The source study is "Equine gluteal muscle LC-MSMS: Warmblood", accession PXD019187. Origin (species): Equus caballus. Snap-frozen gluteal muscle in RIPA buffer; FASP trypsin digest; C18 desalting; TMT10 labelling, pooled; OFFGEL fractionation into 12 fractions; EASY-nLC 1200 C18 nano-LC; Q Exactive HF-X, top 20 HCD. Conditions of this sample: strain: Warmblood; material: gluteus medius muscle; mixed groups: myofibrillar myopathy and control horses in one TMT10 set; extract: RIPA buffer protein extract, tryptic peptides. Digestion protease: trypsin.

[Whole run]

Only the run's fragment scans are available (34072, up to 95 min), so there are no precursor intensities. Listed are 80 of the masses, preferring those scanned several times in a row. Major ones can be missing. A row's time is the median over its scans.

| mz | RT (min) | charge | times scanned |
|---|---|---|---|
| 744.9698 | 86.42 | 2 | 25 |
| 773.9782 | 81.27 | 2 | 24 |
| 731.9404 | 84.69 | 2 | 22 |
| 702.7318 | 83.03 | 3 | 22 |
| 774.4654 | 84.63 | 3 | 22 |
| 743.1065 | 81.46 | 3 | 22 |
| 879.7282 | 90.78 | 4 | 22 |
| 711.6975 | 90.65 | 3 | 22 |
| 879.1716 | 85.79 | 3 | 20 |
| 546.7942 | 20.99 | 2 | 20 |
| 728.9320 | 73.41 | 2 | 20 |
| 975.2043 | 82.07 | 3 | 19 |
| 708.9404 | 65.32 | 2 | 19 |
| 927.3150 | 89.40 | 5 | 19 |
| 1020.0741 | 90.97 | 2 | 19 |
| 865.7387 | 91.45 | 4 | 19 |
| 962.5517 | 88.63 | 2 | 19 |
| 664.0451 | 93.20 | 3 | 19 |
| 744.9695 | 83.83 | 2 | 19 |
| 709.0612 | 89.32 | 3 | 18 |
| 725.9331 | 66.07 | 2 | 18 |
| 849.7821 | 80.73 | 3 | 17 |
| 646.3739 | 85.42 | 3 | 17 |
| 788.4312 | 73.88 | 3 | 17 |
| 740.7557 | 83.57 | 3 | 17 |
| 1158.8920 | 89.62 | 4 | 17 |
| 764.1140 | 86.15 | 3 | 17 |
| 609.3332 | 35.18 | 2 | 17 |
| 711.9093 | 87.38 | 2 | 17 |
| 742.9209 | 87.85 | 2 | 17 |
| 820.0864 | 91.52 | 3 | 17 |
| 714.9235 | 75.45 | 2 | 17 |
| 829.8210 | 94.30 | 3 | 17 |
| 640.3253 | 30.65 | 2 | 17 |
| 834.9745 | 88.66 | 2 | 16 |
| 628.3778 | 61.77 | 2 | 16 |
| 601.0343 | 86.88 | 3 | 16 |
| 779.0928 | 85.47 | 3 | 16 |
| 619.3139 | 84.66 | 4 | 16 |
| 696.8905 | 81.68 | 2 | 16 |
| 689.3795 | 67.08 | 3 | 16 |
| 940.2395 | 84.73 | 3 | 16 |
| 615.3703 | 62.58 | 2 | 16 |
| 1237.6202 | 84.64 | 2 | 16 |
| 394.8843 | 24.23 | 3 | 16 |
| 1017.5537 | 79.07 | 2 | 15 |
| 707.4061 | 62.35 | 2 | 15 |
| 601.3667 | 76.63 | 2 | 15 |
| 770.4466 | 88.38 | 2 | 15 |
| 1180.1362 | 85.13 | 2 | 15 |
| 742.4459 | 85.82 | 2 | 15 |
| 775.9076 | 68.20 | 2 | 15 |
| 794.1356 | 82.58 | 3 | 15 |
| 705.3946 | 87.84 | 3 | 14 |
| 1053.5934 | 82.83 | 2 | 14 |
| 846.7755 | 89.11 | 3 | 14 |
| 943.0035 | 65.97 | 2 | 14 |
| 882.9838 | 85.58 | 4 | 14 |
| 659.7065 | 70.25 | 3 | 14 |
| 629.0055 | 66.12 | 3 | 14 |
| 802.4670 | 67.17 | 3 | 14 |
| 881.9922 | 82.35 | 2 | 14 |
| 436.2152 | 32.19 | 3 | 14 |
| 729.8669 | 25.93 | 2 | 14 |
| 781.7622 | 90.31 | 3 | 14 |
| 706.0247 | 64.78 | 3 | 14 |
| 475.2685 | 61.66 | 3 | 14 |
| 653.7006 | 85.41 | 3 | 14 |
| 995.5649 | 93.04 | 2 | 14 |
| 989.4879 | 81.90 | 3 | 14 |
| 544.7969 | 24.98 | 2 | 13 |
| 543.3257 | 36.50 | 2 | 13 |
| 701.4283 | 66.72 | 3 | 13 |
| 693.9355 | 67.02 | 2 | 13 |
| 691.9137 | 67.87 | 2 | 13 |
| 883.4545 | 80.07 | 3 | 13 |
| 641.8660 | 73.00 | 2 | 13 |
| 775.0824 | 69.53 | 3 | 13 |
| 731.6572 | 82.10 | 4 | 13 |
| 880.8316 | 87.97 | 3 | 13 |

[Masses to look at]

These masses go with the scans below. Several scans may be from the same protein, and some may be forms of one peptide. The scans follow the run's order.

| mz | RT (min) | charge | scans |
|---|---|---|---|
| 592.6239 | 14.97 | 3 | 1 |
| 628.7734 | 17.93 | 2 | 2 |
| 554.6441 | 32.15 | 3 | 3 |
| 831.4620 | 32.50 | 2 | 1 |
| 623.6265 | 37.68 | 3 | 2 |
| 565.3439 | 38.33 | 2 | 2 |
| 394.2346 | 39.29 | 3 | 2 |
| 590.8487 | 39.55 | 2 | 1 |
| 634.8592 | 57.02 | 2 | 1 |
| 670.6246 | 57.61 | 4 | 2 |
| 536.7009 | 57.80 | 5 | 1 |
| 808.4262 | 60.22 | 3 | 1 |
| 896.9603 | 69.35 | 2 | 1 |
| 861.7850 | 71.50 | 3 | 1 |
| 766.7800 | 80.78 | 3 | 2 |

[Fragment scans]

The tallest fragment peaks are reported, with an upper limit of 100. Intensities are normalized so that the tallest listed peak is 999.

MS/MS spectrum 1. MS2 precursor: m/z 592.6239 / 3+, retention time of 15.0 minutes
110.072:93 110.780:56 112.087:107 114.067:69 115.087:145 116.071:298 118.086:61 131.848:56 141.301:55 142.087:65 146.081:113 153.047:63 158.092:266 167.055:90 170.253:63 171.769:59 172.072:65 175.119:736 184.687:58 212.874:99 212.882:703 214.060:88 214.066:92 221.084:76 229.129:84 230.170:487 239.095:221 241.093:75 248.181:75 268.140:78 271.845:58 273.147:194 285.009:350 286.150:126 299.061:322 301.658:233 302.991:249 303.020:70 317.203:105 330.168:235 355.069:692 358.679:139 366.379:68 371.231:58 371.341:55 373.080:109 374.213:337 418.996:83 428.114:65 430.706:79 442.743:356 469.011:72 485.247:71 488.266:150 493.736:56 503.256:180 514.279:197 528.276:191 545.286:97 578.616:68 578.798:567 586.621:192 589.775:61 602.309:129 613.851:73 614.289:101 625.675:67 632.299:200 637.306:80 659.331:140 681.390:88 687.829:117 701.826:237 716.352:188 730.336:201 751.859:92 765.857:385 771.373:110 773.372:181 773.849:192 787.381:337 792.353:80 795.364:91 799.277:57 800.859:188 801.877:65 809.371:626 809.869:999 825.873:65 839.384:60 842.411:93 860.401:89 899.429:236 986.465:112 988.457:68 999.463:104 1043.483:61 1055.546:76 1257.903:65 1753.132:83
Marked peaks: 175.12 y1, 374.21 y4, 503.26 y5, 632.30 y6, 730.34 y18^2+, 317.20 b1, 488.27 b4, 545.29 b5, 602.31 b6, 659.33 b7, 716.35 b8, 773.37 b9, 860.40 b10, 988.46 b12, 637.31 b14^2+, 701.83 b15^2+, 765.86 b17^2+, 158.09 y1-NH3, 229.13 y2-NH3, 286.15 y3-NH3, 485.25 y5-H2O, 614.29 y6-H2O, 771.37 y7-NH3, 986.47 y10-NH3, 493.74 y10-NH3^2+, 1043.48 y11-NH3, 586.62 precursor-H2O^3+, 172.07 int GGG, 112.09 imm R-NH3, 230.17 tag ion
Peptide call: (+229.16)-SGGGGGGGGSGAREEAGAR
ID confidence: 99%
Also possible: none found
Protein: Propionate--CoA ligase (ACSS2, A0A9L0SS95)

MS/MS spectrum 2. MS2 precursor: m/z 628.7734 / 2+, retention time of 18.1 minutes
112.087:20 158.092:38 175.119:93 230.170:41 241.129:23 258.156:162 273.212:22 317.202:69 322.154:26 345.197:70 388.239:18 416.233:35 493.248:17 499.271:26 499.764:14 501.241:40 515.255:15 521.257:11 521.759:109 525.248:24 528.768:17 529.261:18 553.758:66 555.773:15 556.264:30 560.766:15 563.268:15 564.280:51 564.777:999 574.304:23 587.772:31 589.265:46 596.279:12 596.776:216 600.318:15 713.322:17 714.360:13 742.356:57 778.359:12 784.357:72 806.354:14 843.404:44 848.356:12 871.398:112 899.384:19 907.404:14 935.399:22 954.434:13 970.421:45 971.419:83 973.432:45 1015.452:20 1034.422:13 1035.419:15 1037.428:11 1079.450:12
Marked peaks: 175.12 y1, 322.15 y2, 345.20 b1, 416.23 b2, 563.27 b3, 806.35 b5, 935.40 b6, 158.09 y1-NH3, 258.16 y2-CH4SO, 501.24 y4-CH4SO, 848.36 y7-CH4SO, 499.27 b3-CH4SO, 742.36 b5-CH4SO, 871.40 b6-CH4SO, 317.20 a1, 388.24 a2, 778.36 a5, 907.40 a6, 596.78 precursor-CH4SO^2+, 112.09 imm R-NH3, 230.17 tag ion
Peptide call: (+229.16)-DAM(+15.99)ENEM(+15.99)R
ID confidence: 90%
Also possible: none found
Protein: MICOS complex subunit MIC60 (IMMT, F6R6Y0)

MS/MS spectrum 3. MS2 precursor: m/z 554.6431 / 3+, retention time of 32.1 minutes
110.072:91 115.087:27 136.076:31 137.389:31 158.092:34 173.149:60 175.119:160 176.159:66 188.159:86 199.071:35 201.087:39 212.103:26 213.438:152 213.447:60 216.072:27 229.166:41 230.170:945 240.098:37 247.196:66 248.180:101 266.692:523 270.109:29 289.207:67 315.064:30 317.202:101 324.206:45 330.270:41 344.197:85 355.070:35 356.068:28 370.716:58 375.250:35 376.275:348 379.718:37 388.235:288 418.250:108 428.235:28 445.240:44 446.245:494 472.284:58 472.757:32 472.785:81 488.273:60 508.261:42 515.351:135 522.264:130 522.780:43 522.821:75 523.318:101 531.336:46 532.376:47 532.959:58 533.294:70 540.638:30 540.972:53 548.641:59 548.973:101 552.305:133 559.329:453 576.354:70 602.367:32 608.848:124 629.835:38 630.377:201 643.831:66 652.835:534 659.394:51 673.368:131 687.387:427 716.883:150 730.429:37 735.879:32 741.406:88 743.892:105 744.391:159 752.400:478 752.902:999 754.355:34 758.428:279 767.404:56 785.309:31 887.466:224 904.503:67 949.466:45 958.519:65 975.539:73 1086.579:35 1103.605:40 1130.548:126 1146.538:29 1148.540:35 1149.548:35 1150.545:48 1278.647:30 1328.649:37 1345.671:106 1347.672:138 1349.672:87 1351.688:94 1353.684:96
Marked peaks: 376.28 y1, 532.38 y2, 266.69 y2^2+, 324.21 y3^2+, 388.24 y4^2+, 904.50 y5, 975.54 y6, 488.27 y6^2+, 1103.61 y7, 552.31 y7^2+, 608.85 y8^2+, 673.37 y9^2+, 317.20 b1, 446.25 b2, 559.33 b3, 687.39 b4, 758.43 b5, 887.47 b6, 1130.55 b8, 643.83 b9^2+, 515.35 y2-NH3, 630.38 y3-NH3, 379.72 y4-NH3^2+, 958.52 y6-NH3, 1086.58 y7-NH3, 428.24 b2-H2O, 289.21 a1, 418.25 a2, 531.34 a3, 659.39 a4, 730.43 a5, 548.64 precursor-H2O^3+, 548.97 precursor-NH3^3+, 201.09 int AE, 230.17 tag ion
Peptide call: (+229.16)-SEIQAEQDRK(+229.16)
ID confidence: 99%
Also possible: none found
Protein: MICOS complex subunit MIC60 (IMMT, F6R6Y0)

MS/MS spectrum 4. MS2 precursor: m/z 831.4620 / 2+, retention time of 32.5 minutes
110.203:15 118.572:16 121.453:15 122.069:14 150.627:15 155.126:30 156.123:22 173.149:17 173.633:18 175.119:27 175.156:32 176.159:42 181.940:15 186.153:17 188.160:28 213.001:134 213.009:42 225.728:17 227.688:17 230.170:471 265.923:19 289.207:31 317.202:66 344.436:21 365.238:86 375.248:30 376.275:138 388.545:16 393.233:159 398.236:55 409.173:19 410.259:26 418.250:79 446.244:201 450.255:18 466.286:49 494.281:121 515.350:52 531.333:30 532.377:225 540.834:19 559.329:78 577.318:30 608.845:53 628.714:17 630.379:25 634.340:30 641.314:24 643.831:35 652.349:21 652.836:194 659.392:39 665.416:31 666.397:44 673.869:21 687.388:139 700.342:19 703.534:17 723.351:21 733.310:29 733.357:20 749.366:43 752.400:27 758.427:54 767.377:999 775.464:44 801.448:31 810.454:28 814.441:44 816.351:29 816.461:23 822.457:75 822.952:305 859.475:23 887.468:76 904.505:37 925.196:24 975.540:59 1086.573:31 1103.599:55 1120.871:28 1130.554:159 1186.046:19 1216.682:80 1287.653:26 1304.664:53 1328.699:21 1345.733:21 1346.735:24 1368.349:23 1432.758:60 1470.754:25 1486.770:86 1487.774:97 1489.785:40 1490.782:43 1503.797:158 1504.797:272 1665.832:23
The same neutral mass as scan 3, at another charge and at about the same time. Shared peaks include that scan's b8, b9^2+, y1, y2, y5, y6, y7 and y8^2+.
Marked peaks: 376.28 y1, 532.38 y2, 775.46 y4, 904.51 y5, 975.54 y6, 1103.60 y7, 1216.68 y8, 608.85 y8^2+, 1345.73 y9, 317.20 b1, 446.24 b2, 559.33 b3, 687.39 b4, 758.43 b5, 887.47 b6, 1130.55 b8, 643.83 b9^2+, 515.35 y2-NH3, 630.38 y3-NH3, 1086.57 y7-NH3, 1328.70 y9-NH3, 289.21 a1, 418.25 a2, 531.33 a3, 659.39 a4, 859.48 a6, 822.46 precursor-H2O^2+, 822.95 precursor-NH3^2+, 230.17 tag ion, 1346.74 y9 isotope
Peptide call: (+229.16)-SEIQAEQDRK(+229.16)
ID confidence: 99%
Also possible: none found
Protein: MICOS complex subunit MIC60 (IMMT, F6R6Y0)

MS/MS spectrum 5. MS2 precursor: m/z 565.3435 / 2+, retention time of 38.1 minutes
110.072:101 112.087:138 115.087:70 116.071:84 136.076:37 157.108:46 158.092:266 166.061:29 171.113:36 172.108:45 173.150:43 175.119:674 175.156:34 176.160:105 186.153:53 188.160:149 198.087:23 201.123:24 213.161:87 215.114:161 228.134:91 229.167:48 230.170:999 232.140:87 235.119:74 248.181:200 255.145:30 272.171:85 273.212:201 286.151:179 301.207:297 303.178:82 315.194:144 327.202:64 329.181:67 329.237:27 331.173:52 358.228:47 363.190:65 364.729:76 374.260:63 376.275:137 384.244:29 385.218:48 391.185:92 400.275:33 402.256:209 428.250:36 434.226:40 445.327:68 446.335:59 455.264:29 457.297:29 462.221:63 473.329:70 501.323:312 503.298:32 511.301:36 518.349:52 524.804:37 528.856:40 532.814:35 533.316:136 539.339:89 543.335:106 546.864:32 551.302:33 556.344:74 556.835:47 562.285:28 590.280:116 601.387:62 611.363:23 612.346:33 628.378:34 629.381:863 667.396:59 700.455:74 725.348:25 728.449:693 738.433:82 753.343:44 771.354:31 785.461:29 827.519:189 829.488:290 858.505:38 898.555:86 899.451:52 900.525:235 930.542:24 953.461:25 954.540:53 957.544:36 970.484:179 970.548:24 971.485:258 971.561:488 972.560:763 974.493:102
Marked peaks: 175.12 y1, 232.14 y2, 303.18 y3, 829.49 y8, 301.21 b1, 402.26 b2, 501.32 b3, 629.38 b4, 728.45 b5, 827.52 b6, 898.56 b7, 157.11 y1-H2O, 158.09 y1-NH3, 215.11 y2-NH3, 286.15 y3-NH3, 385.22 y4-NH3, 384.24 b2-H2O, 273.21 a1, 374.26 a2, 473.33 a3, 601.39 a4, 700.46 a5, 556.34 precursor-H2O^2+, 556.84 precursor-NH3^2+, 171.11 int VA, 201.12 int TV, 228.13 int VQ, 327.20 int VQV, 329.18 int TVQ, 428.25 int TVQV, 112.09 imm R-NH3, 230.17 tag ion
Peptide call: (+229.16)-ATVQVVAGR
ID confidence: 99%
Also possible: none found
Protein: Thiol proteinase inhibitor (KNG1, A0A5F5PUE2)

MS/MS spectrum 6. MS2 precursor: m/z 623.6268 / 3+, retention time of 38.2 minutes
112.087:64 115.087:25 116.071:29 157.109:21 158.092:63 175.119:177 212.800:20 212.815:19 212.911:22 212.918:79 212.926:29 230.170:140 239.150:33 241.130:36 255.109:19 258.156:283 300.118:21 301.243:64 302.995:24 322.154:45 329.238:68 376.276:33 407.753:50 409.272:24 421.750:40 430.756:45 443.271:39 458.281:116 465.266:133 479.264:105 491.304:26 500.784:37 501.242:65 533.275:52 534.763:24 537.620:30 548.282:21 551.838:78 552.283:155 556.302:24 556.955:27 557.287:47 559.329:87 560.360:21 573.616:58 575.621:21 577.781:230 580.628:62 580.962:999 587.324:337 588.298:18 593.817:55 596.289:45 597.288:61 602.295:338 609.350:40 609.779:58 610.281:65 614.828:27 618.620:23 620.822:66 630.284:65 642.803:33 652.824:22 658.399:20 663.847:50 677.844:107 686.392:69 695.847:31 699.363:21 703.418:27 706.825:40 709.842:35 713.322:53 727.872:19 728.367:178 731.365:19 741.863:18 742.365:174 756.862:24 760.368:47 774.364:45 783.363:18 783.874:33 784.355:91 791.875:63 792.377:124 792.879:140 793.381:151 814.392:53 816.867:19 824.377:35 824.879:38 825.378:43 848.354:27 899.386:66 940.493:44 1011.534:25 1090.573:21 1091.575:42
Marked peaks: 175.12 y1, 322.15 y2, 329.24 b1, 458.28 b2, 587.32 b3, 686.39 b4, 421.75 b5^2+, 479.26 b6^2+, 588.30 b8^2+, 652.82 b9^2+, 709.84 b10^2+, 774.36 b11^2+, 157.11 y1-H2O, 158.09 y1-NH3, 258.16 y2-CH4SO, 501.24 y4-CH4SO, 630.28 y5-CH4SO, 848.35 y7-CH4SO, 940.49 b6-NH3, 1011.53 b7-NH3, 301.24 a1, 559.33 a3, 658.40 a4, 602.30 precursor-CH4SO^3+, 112.09 imm R-NH3, 230.17 tag ion
Peptide call: (+229.16)-VEEVRDAM(+15.99)ENEM(+15.99)R
ID confidence: 99%
Also possible: none found
Protein: MICOS complex subunit MIC60 (IMMT, F6R6Y0)

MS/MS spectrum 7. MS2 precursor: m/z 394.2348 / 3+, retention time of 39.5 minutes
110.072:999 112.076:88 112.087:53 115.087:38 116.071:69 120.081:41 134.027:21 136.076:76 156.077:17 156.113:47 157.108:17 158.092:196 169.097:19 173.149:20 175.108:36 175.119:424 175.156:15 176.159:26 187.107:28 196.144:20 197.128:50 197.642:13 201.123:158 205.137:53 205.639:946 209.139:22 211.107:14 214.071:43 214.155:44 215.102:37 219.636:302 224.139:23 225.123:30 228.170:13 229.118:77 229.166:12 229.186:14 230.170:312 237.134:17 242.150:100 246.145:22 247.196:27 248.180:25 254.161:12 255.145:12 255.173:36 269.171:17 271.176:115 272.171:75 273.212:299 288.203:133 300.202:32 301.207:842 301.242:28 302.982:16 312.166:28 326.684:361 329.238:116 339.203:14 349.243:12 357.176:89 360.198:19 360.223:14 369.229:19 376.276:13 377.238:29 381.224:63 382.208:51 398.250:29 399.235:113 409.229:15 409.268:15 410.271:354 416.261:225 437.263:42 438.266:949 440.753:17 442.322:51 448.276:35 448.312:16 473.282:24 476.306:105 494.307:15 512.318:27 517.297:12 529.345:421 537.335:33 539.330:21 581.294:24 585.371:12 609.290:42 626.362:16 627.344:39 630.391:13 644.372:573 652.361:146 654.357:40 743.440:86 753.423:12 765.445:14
Marked peaks: 175.12 y1, 288.20 y2, 416.26 y3, 529.35 y4, 644.37 y5, 743.44 y6, 440.75 y7^2+, 301.21 b1, 438.27 b2, 219.64 b2^2+, 537.34 b3, 269.17 b3^2+, 652.36 b4, 326.68 b4^2+, 765.45 b5, 157.11 y1-H2O, 158.09 y1-NH3, 271.18 y2-NH3, 398.25 y3-H2O, 399.24 y3-NH3, 512.32 y4-NH3, 626.36 y5-H2O, 627.34 y5-NH3, 273.21 a1, 410.27 a2, 187.11 int VD-CO, 201.12 int DI-CO, 209.14 int HV-CO, 214.16 int IQ-CO, 215.10 int VD, 229.12 int DI, 237.13 int HV, 242.15 int IQ, 357.18 int DIQ, 110.07 imm H, 112.09 imm R-NH3, 230.17 tag ion
Peptide call: (+229.16)-AHVDIQLR
ID confidence: 99%
Also possible: none found
Protein: Thiol proteinase inhibitor (KNG1, A0A5F5PUE2)

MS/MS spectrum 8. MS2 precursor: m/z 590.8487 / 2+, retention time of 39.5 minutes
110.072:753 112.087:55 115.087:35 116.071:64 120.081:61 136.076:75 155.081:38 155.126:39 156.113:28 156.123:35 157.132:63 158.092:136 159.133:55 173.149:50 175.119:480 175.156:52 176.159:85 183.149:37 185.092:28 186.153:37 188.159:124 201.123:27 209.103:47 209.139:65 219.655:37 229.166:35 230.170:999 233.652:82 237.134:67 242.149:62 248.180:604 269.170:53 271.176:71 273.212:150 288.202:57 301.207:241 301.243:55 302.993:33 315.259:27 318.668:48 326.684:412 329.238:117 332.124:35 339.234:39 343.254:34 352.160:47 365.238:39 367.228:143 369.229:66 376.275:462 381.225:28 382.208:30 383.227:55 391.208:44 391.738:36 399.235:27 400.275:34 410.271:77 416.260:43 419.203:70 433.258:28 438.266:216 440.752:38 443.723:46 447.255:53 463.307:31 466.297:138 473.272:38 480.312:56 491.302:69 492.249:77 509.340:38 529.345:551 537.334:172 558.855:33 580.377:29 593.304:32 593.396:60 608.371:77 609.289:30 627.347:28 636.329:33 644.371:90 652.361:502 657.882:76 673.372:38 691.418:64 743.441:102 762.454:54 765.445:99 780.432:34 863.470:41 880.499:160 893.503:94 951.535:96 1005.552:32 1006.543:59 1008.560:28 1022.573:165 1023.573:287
The same neutral mass as scan 7, at another charge and at about the same time. Recurring here: scan 7's b5, y1, y2, y3, y4, y5, y6 and y7^2+.
Marked peaks: 175.12 y1, 288.20 y2, 416.26 y3, 529.35 y4, 644.37 y5, 743.44 y6, 880.50 y7, 440.75 y7^2+, 301.21 b1, 438.27 b2, 537.33 b3, 652.36 b4, 326.68 b4^2+, 765.45 b5, 383.23 b5^2+, 893.50 b6, 447.26 b6^2+, 158.09 y1-NH3, 271.18 y2-NH3, 399.24 y3-NH3, 627.35 y5-NH3, 863.47 y7-NH3, 273.21 a1, 410.27 a2, 509.34 a3, 209.14 int HV-CO, 237.13 int HV, 242.15 int IQ, 352.16 int HVD, 110.07 imm H, 112.09 imm R-NH3, 230.17 tag ion
Peptide call: (+229.16)-AHVDIQLR
ID confidence: 99%
Also possible: none found
Protein: Thiol proteinase inhibitor (KNG1, A0A5F5PUE2)

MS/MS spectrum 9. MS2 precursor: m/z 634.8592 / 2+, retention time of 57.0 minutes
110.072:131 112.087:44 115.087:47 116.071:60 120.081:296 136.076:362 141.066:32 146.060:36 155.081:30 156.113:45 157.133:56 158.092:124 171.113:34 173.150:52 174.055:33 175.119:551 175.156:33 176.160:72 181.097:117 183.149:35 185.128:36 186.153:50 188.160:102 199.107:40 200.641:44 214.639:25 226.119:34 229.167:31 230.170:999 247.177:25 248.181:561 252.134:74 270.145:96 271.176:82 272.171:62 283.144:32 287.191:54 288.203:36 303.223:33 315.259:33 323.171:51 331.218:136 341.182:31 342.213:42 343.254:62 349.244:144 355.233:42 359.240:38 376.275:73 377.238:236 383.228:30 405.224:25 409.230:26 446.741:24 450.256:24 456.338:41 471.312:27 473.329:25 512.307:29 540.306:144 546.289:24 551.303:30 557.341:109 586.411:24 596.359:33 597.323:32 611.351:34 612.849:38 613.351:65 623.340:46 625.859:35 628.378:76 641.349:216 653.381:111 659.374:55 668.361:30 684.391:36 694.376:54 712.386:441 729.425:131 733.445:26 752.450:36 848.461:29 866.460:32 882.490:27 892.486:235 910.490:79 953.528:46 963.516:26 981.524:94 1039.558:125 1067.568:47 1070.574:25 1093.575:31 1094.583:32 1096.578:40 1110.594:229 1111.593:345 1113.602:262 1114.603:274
Marked peaks: 175.12 y1, 288.20 y2, 359.24 y3, 557.34 y5, 628.38 y6, 729.43 y7, 892.49 y8, 377.24 b1, 540.31 b2, 641.35 b3, 712.39 b4, 910.49 b6, 981.52 b7, 158.09 y1-NH3, 271.18 y2-NH3, 342.21 y3-NH3, 611.35 y6-NH3, 623.34 b3-H2O, 694.38 b4-H2O, 963.52 b7-H2O, 349.24 a1, 512.31 a2, 613.35 a3, 684.39 a4, 882.49 a6, 953.53 a7, 625.86 precursor-H2O^2+, 252.13 int TAP-H2O, 270.15 int TAP, 341.18 int APTA, 383.23 int PTAI, 112.09 imm R-NH3, 120.08 imm F, 136.08 imm Y, 230.17 tag ion
Peptide call: (+229.16)-FYTAPTAIR
ID confidence: 99%
Also possible: none found
Protein: Propionate--CoA ligase (ACSS2, A0A9L0SS95)

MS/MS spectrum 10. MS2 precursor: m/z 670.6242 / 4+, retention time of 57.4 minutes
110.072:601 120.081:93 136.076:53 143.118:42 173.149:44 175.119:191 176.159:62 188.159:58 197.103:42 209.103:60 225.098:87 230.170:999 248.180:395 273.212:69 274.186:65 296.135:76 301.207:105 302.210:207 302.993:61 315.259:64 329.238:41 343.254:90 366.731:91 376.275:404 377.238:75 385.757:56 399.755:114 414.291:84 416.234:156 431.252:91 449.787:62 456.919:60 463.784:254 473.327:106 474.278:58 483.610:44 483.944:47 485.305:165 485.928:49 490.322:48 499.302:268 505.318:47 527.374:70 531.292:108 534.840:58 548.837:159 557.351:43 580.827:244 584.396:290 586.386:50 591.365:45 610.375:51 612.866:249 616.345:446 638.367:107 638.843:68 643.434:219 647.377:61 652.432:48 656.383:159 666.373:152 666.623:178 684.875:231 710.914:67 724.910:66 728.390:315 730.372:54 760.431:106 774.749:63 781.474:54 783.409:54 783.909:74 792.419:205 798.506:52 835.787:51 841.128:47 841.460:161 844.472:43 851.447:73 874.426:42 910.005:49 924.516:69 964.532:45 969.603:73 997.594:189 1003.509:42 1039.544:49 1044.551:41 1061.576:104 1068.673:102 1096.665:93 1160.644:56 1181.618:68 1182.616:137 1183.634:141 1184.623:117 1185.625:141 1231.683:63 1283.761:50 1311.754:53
Marked peaks: 376.28 y1, 302.21 y3^2+, 366.73 y4^2+, 431.25 y5^2+, 1061.58 y7, 531.29 y7^2+, 1160.64 y8, 580.83 y8^2+, 1231.68 y9, 616.35 y9^2+, 684.88 y10^2+, 456.92 y10^3+, 728.39 y11^2+, 485.93 y11^3+, 792.42 y12^2+, 343.25 b1, 798.51 b5, 399.76 b5^2+, 463.78 b6^2+, 997.59 b7, 499.30 b7^2+, 1096.67 b8, 548.84 b8^2+, 612.87 b9^2+, 1311.75 b10, 656.38 b10^2+, 724.91 b11^2+, 483.61 b11^3+, 760.43 b12^2+, 910.01 b15^2+, 586.39 y3-NH3, 844.47 y5-NH3, 1044.55 y7-NH3, 783.41 y12-H2O^2+, 783.91 y12-NH3^2+, 652.43 b4-NH3, 781.47 b5-NH3, 647.38 b10-H2O^2+, 315.26 a1, 969.60 a7, 1068.67 a8, 1283.76 a10, 666.37 precursor-NH3^4+, 197.10 int SH-CO, 209.10 int HA, 225.10 int SH, 296.14 int SHA, 110.07 imm H, 230.17 tag ion, 483.94 b11^3+ isotope, 666.62 precursor-NH3^4+ isotope
Peptide call: (+229.16)-LRGIEQAVQSHAVAEEEARK(+229.16)
ID confidence: 99%
Also possible: none found
Protein: MICOS complex subunit MIC60 (IMMT, F6R6Y0)

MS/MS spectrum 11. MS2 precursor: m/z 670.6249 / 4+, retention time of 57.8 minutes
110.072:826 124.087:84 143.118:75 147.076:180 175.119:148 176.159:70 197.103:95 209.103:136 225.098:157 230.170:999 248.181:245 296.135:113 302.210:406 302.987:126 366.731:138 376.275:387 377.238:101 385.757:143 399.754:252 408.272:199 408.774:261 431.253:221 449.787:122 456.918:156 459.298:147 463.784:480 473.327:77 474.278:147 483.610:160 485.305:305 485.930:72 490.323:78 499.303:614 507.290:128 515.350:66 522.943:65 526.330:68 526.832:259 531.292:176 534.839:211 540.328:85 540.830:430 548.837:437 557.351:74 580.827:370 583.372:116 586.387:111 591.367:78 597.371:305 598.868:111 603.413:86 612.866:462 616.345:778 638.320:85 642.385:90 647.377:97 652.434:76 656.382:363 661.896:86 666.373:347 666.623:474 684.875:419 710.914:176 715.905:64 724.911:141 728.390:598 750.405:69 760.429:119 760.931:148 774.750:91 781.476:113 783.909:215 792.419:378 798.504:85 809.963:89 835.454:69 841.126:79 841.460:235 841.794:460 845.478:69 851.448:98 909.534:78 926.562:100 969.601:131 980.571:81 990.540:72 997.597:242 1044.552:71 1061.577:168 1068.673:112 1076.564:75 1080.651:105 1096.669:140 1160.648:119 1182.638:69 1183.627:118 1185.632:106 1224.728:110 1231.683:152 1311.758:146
Same precursor as scan 10 and at about the same time. The peaks in common include that scan's y8^2+, y9, y9^2+, y10^2+, y10^3+, y11^2+, y11^3+ and y12^2+.
Marked peaks: 376.28 y1, 603.41 y3, 302.21 y3^2+, 366.73 y4^2+, 431.25 y5^2+, 990.54 y6, 1061.58 y7, 531.29 y7^2+, 1160.65 y8, 580.83 y8^2+, 1231.68 y9, 616.35 y9^2+, 684.88 y10^2+, 456.92 y10^3+, 728.39 y11^2+, 485.93 y11^3+, 792.42 y12^2+, 798.50 b5, 399.75 b5^2+, 926.56 b6, 463.78 b6^2+, 997.60 b7, 499.30 b7^2+, 1096.67 b8, 548.84 b8^2+, 1224.73 b9, 612.87 b9^2+, 1311.76 b10, 656.38 b10^2+, 724.91 b11^2+, 483.61 b11^3+, 760.43 b12^2+, 507.29 b12^3+, 809.96 b13^2+, 845.48 b14^2+, 515.35 y2-NH3, 586.39 y3-NH3, 1044.55 y7-NH3, 783.91 y12-NH3^2+, 652.43 b4-NH3, 781.48 b5-NH3, 909.53 b6-NH3, 980.57 b7-NH3, 540.33 b8-NH3^2+, 647.38 b10-H2O^2+, 715.91 b11-H2O^2+, 969.60 a7, 1068.67 a8, 666.37 precursor-NH3^4+, 197.10 int SH-CO, 209.10 int HA, 225.10 int SH, 296.14 int SHA, 110.07 imm H, 230.17 tag ion, 666.62 precursor-NH3^4+ isotope, 760.93 b12^2+ isotope
Peptide call: (+229.16)-LRGIEQAVQSHAVAEEEARK(+229.16)
ID confidence: 99%
Also possible: none found
Protein: MICOS complex subunit MIC60 (IMMT, F6R6Y0)

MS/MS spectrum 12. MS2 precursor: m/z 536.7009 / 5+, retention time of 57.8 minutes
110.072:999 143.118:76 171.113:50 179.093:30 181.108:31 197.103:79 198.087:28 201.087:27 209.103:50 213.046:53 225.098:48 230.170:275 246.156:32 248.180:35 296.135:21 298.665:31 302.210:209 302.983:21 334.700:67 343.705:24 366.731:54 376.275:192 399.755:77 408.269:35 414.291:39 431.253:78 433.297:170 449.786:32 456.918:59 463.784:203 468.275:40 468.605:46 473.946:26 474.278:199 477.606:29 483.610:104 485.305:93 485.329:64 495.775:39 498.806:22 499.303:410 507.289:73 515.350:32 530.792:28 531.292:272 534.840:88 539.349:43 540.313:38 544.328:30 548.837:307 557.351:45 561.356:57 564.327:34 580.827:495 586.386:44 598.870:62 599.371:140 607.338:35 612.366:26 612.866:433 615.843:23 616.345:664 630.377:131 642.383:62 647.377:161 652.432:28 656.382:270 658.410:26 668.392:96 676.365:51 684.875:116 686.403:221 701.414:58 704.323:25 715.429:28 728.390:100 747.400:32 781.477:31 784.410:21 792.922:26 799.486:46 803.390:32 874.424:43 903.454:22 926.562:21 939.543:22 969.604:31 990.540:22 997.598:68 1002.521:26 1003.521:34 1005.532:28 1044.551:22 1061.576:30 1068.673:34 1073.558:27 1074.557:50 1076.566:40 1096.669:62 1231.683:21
The same neutral mass as scan 10, in a different charge state and at about the same time. The peaks in common include that scan's y7, y7^2+, y8^2+, y9, y9^2+, y10^2+, y10^3+ and y11^2+.
Marked peaks: 376.28 y1, 302.21 y3^2+, 366.73 y4^2+, 431.25 y5^2+, 990.54 y6, 495.78 y6^2+, 1061.58 y7, 531.29 y7^2+, 580.83 y8^2+, 1231.68 y9, 616.35 y9^2+, 684.88 y10^2+, 456.92 y10^3+, 728.39 y11^2+, 399.76 b5^2+, 926.56 b6, 463.78 b6^2+, 997.60 b7, 499.30 b7^2+, 1096.67 b8, 548.84 b8^2+, 612.87 b9^2+, 656.38 b10^2+, 483.61 b11^3+, 507.29 b12^3+, 540.31 b13^3+, 1074.56 b18^2+, 515.35 y2-NH3, 586.39 y3-NH3, 715.43 y4-NH3, 1044.55 y7-NH3, 607.34 y9-H2O^2+, 676.37 y10-NH3^2+, 539.35 b3-NH3, 652.43 b4-NH3, 781.48 b5-NH3, 647.38 b10-H2O^2+, 969.60 a7, 1068.67 a8, 143.12 int GI-CO, 171.11 int GI, 181.11 int HA-CO, 197.10 int SH-CO, 201.09 int AE, 209.10 int HA, 225.10 int SH, 296.14 int SHA, 110.07 imm H, 230.17 tag ion
Peptide call: (+229.16)-LRGIEQAVQSHAVAEEEARK(+229.16)
ID confidence: 99%
Also possible: none found
Protein: MICOS complex subunit MIC60 (IMMT, F6R6Y0)

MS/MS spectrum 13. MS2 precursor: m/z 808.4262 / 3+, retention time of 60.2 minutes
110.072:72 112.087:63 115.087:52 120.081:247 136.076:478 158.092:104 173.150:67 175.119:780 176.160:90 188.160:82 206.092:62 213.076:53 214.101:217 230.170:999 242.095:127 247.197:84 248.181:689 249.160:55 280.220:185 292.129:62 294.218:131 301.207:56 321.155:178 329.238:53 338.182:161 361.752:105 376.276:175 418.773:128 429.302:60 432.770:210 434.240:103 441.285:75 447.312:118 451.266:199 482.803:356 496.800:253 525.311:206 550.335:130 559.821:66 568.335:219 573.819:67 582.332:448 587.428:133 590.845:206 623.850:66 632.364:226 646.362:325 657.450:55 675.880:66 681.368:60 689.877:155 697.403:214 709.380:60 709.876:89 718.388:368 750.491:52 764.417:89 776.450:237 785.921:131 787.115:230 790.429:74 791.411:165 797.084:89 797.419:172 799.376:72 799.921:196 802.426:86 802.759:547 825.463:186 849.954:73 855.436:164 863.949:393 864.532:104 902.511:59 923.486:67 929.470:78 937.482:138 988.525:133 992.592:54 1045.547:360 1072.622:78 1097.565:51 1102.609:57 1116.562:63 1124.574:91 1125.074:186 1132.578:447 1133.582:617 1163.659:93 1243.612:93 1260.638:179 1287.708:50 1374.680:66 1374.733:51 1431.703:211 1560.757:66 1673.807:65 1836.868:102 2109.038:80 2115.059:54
Marked peaks: 175.12 y1, 338.18 y2, 451.27 y3, 550.34 y4, 697.40 y5, 825.46 y6, 988.53 y7, 1045.55 y8, 1132.58 y9, 1260.64 y10, 1374.68 y11, 1431.70 y12, 1673.81 y14, 1836.87 y15, 587.43 b1, 294.22 b1^2+, 750.49 b2, 864.53 b3, 432.77 b3^2+, 992.59 b4, 496.80 b4^2+, 525.31 b5^2+, 1163.66 b6, 582.33 b6^2+, 646.36 b7^2+, 689.88 b8^2+, 718.39 b9^2+, 799.92 b10^2+, 863.95 b11^2+, 937.48 b12^2+, 158.09 y1-NH3, 321.16 y2-NH3, 434.24 y3-NH3, 1243.61 y10-NH3, 573.82 b6-NH3^2+, 681.37 b8-NH3^2+, 709.38 b9-H2O^2+, 709.88 b9-NH3^2+, 791.41 b10-NH3^2+, 855.44 b11-NH3^2+, 802.43 precursor-H2O^3+, 802.76 precursor-NH3^3+, 292.13 int YQ, 112.09 imm R-NH3, 120.08 imm F, 136.08 imm Y, 230.17 tag ion, 1133.58 y9 isotope
Peptide call: (+229.16)-K(+229.16)YNQGNQSGYQFVLYR
ID confidence: 99%
Also possible: none found
Protein: Thiol proteinase inhibitor (KNG1, A0A5F5PUE2)

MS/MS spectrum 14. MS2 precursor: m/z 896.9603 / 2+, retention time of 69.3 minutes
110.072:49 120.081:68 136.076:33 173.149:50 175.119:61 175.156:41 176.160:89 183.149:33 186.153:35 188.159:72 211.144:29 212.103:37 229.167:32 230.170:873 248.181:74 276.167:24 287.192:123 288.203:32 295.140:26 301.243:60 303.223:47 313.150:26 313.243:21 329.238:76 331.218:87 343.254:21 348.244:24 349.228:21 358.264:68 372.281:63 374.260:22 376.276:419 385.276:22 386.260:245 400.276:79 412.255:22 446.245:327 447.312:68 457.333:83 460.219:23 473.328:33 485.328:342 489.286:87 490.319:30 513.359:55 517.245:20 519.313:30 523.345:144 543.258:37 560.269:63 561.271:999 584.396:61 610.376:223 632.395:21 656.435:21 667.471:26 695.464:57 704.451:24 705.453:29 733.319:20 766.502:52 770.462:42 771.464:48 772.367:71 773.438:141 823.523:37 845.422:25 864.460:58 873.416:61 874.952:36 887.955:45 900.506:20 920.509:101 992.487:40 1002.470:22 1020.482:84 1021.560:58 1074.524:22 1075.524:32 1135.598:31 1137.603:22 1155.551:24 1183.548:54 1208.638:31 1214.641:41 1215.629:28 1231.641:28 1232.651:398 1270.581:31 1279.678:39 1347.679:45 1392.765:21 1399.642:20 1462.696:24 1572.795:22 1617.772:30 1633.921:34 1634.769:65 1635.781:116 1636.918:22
Marked peaks: 376.28 y1, 523.35 y2, 610.38 y3, 773.44 y4, 920.51 y5, 1021.56 y6, 1135.60 y7, 1232.65 y8, 1347.68 y9, 1462.70 y10, 331.22 b1, 446.25 b2, 561.27 b3, 772.37 b5, 873.42 b6, 1020.48 b7, 1183.55 b8, 1270.58 b9, 358.26 y1-H2O, 1214.64 y8-H2O, 1215.63 y8-NH3, 543.26 b3-H2O, 1002.47 b7-H2O, 1399.64 b10-H2O, 303.22 a1, 845.42 a6, 992.49 a7, 1155.55 a8, 887.96 precursor-H2O^2+, 212.10 int PN, 295.14 int PNT-H2O, 313.15 int PNT, 460.22 int PNTF, 120.08 imm F, 136.08 imm Y, 230.17 tag ion
Peptide call: (+229.16)-TDDPNTFYSFK(+229.16)
ID confidence: 99%
Also possible: none found
Protein: Thiol proteinase inhibitor (KNG1, A0A5F5PUE2)

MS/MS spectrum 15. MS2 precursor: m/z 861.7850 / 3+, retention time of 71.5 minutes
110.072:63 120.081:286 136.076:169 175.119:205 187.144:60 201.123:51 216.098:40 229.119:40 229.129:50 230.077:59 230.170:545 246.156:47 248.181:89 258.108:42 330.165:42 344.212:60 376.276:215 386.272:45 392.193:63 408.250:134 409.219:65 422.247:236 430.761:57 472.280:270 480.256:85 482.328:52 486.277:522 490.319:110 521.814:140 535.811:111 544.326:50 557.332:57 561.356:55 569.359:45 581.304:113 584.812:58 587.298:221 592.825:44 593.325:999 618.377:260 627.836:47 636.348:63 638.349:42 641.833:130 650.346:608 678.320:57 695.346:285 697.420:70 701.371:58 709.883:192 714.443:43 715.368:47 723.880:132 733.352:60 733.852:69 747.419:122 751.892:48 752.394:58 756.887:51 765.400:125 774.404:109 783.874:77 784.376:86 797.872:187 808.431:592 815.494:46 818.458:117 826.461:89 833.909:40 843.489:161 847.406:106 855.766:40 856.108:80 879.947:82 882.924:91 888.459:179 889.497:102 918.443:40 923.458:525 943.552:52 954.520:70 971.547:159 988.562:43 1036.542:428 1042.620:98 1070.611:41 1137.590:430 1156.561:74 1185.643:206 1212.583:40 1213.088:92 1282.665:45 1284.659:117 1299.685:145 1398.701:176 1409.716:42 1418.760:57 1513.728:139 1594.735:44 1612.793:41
Marked peaks: 175.12 y1, 246.16 y2, 409.22 y3, 480.26 y4, 581.30 y5, 695.35 y6, 808.43 y7, 923.46 y8, 1036.54 y9, 1137.59 y10, 1284.66 y11, 1398.70 y12, 1513.73 y13, 1612.79 y14, 386.27 b1, 714.44 b4, 843.49 b5, 422.25 b5^2+, 971.55 b6, 486.28 b6^2+, 1070.61 b7, 535.81 b7^2+, 1185.64 b8, 593.33 b8^2+, 1299.69 b9, 650.35 b9^2+, 723.88 b10^2+, 774.40 b11^2+, 888.46 b13^2+, 229.13 y2-NH3, 392.19 y3-NH3, 678.32 y6-NH3, 482.33 b2-NH3, 569.36 b3-NH3, 697.42 b4-NH3, 826.46 b5-NH3, 954.52 b6-NH3, 584.81 b8-NH3^2+, 1282.67 b9-NH3, 641.83 b9-NH3^2+, 715.37 b10-NH3^2+, 765.40 b11-H2O^2+, 879.95 b13-NH3^2+, 815.49 a5, 943.55 a6, 1042.62 a7, 856.11 precursor-NH3^3+, 201.12 int LS, 216.10 int SQ, 229.12 int LD, 230.08 int DN, 258.11 int QE, 330.17 int TLD, 120.08 imm F, 136.08 imm Y, 230.17 tag ion
Peptide call: (+229.16)-RLSQEQVDNFTLDINTAYAR
ID confidence: 99%
Also possible: none found
Protein: MICOS complex subunit MIC60 (IMMT, F6R6Y0)
Probable second peptide in the scan: (+229.16)-NFFTRYDYEEVAAEGANK(+229.16) (3+, m/z 861.43): 376.28 y1, 490.32 y2, 561.36 y3, 618.38 y4, 638.35 b3, 747.42 y5, 818.46 y6, 889.50 y7, 988.56 y8, 1409.72 y11, 1594.74 b10

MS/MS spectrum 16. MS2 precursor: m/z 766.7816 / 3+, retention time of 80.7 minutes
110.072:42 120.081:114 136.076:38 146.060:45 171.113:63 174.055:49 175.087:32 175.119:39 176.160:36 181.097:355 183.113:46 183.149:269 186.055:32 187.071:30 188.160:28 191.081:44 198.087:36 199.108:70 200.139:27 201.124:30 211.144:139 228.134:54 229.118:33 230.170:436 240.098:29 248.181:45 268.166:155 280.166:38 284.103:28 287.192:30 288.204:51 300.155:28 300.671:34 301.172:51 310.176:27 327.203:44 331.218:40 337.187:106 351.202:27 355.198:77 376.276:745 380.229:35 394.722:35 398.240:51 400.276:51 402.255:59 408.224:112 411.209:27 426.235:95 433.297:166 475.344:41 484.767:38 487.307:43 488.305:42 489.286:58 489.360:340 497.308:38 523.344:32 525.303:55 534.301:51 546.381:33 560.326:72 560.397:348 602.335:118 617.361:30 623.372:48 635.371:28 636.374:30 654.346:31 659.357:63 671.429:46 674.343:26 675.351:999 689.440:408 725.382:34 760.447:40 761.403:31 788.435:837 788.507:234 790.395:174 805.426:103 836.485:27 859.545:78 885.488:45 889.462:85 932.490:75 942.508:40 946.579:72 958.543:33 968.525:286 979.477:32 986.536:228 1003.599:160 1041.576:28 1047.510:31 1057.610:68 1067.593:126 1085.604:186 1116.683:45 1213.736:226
Marked peaks: 376.28 y1, 489.36 y2, 560.40 y3, 689.44 y4, 788.51 y5, 859.55 y6, 946.58 y7, 1003.60 y8, 1116.68 y9, 1213.74 y10, 331.22 b1, 402.26 b2, 489.29 b3, 560.33 b4, 675.35 b5, 788.44 b6, 885.49 b7, 986.54 b8, 1085.60 b9, 671.43 y4-H2O, 968.53 b8-H2O, 1067.59 b9-H2O, 958.54 a8, 1057.61 a9, 171.11 int LG, 181.10 int PT-H2O, 183.11 int TV-H2O, 183.15 int LP-CO, 187.07 int AD, 199.11 int PT, 201.12 int TV, 211.14 int LP, 229.12 int DL, 268.17 int PLG, 300.16 int ADL, 355.20 int PLGS, 426.24 int PLGSA, 525.30 int PLGSAV, 230.17 tag ion
Peptide call: (+229.16)-TASADLPTVPLGSAVEAIK(+229.16)
ID confidence: 99%
Also possible: none found
Protein: MICOS complex subunit MIC60 (IMMT, F6R6Y0)

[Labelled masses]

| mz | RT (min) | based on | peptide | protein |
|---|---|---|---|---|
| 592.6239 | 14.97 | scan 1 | (+229.16)-SGGGGGGGGSGAREEAGAR | ACSS2 |
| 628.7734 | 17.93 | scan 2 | (+229.16)-DAM(+15.99)ENEM(+15.99)R | IMMT |
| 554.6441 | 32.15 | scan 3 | (+229.16)-SEIQAEQDRK(+229.16) | IMMT |
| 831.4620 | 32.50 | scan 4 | (+229.16)-SEIQAEQDRK(+229.16) | IMMT |
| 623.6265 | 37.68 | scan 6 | (+229.16)-VEEVRDAM(+15.99)ENEM(+15.99)R | IMMT |
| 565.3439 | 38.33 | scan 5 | (+229.16)-ATVQVVAGR | KNG1 |
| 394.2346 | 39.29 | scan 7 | (+229.16)-AHVDIQLR | KNG1 |
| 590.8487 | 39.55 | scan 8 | (+229.16)-AHVDIQLR | KNG1 |
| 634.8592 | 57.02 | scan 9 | (+229.16)-FYTAPTAIR | ACSS2 |
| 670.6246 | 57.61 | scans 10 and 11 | (+229.16)-LRGIEQAVQSHAVAEEEARK(+229.16) | IMMT |
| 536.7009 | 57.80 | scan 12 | (+229.16)-LRGIEQAVQSHAVAEEEARK(+229.16) | IMMT |
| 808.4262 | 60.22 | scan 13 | (+229.16)-K(+229.16)YNQGNQSGYQFVLYR | KNG1 |
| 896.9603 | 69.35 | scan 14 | (+229.16)-TDDPNTFYSFK(+229.16) | KNG1 |
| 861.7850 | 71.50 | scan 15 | (+229.16)-RLSQEQVDNFTLDINTAYAR | IMMT |
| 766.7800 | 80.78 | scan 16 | (+229.16)-TASADLPTVPLGSAVEAIK(+229.16) | IMMT |

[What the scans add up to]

- Scans 1 and 9: 2 peptides of Propionate--CoA ligase (ACSS2, A0A9L0SS95). These scans cover residues 10-28 and 411-419 of its 727 residues.
- Scans 2, 3, 4, 6, 10, 11, 12, 15 and 16: 6 peptides of MICOS complex subunit MIC60 (IMMT, F6R6Y0). These scans cover residues 456-478, 524-563 and 580-598 of its 756 residues.
- Scans 5, 7, 8, 13 and 14: 4 peptides of Thiol proteinase inhibitor (KNG1, A0A5F5PUE2). These scans cover residues 42-57, 64-74, 235-242 and 309-317 of its 653 residues.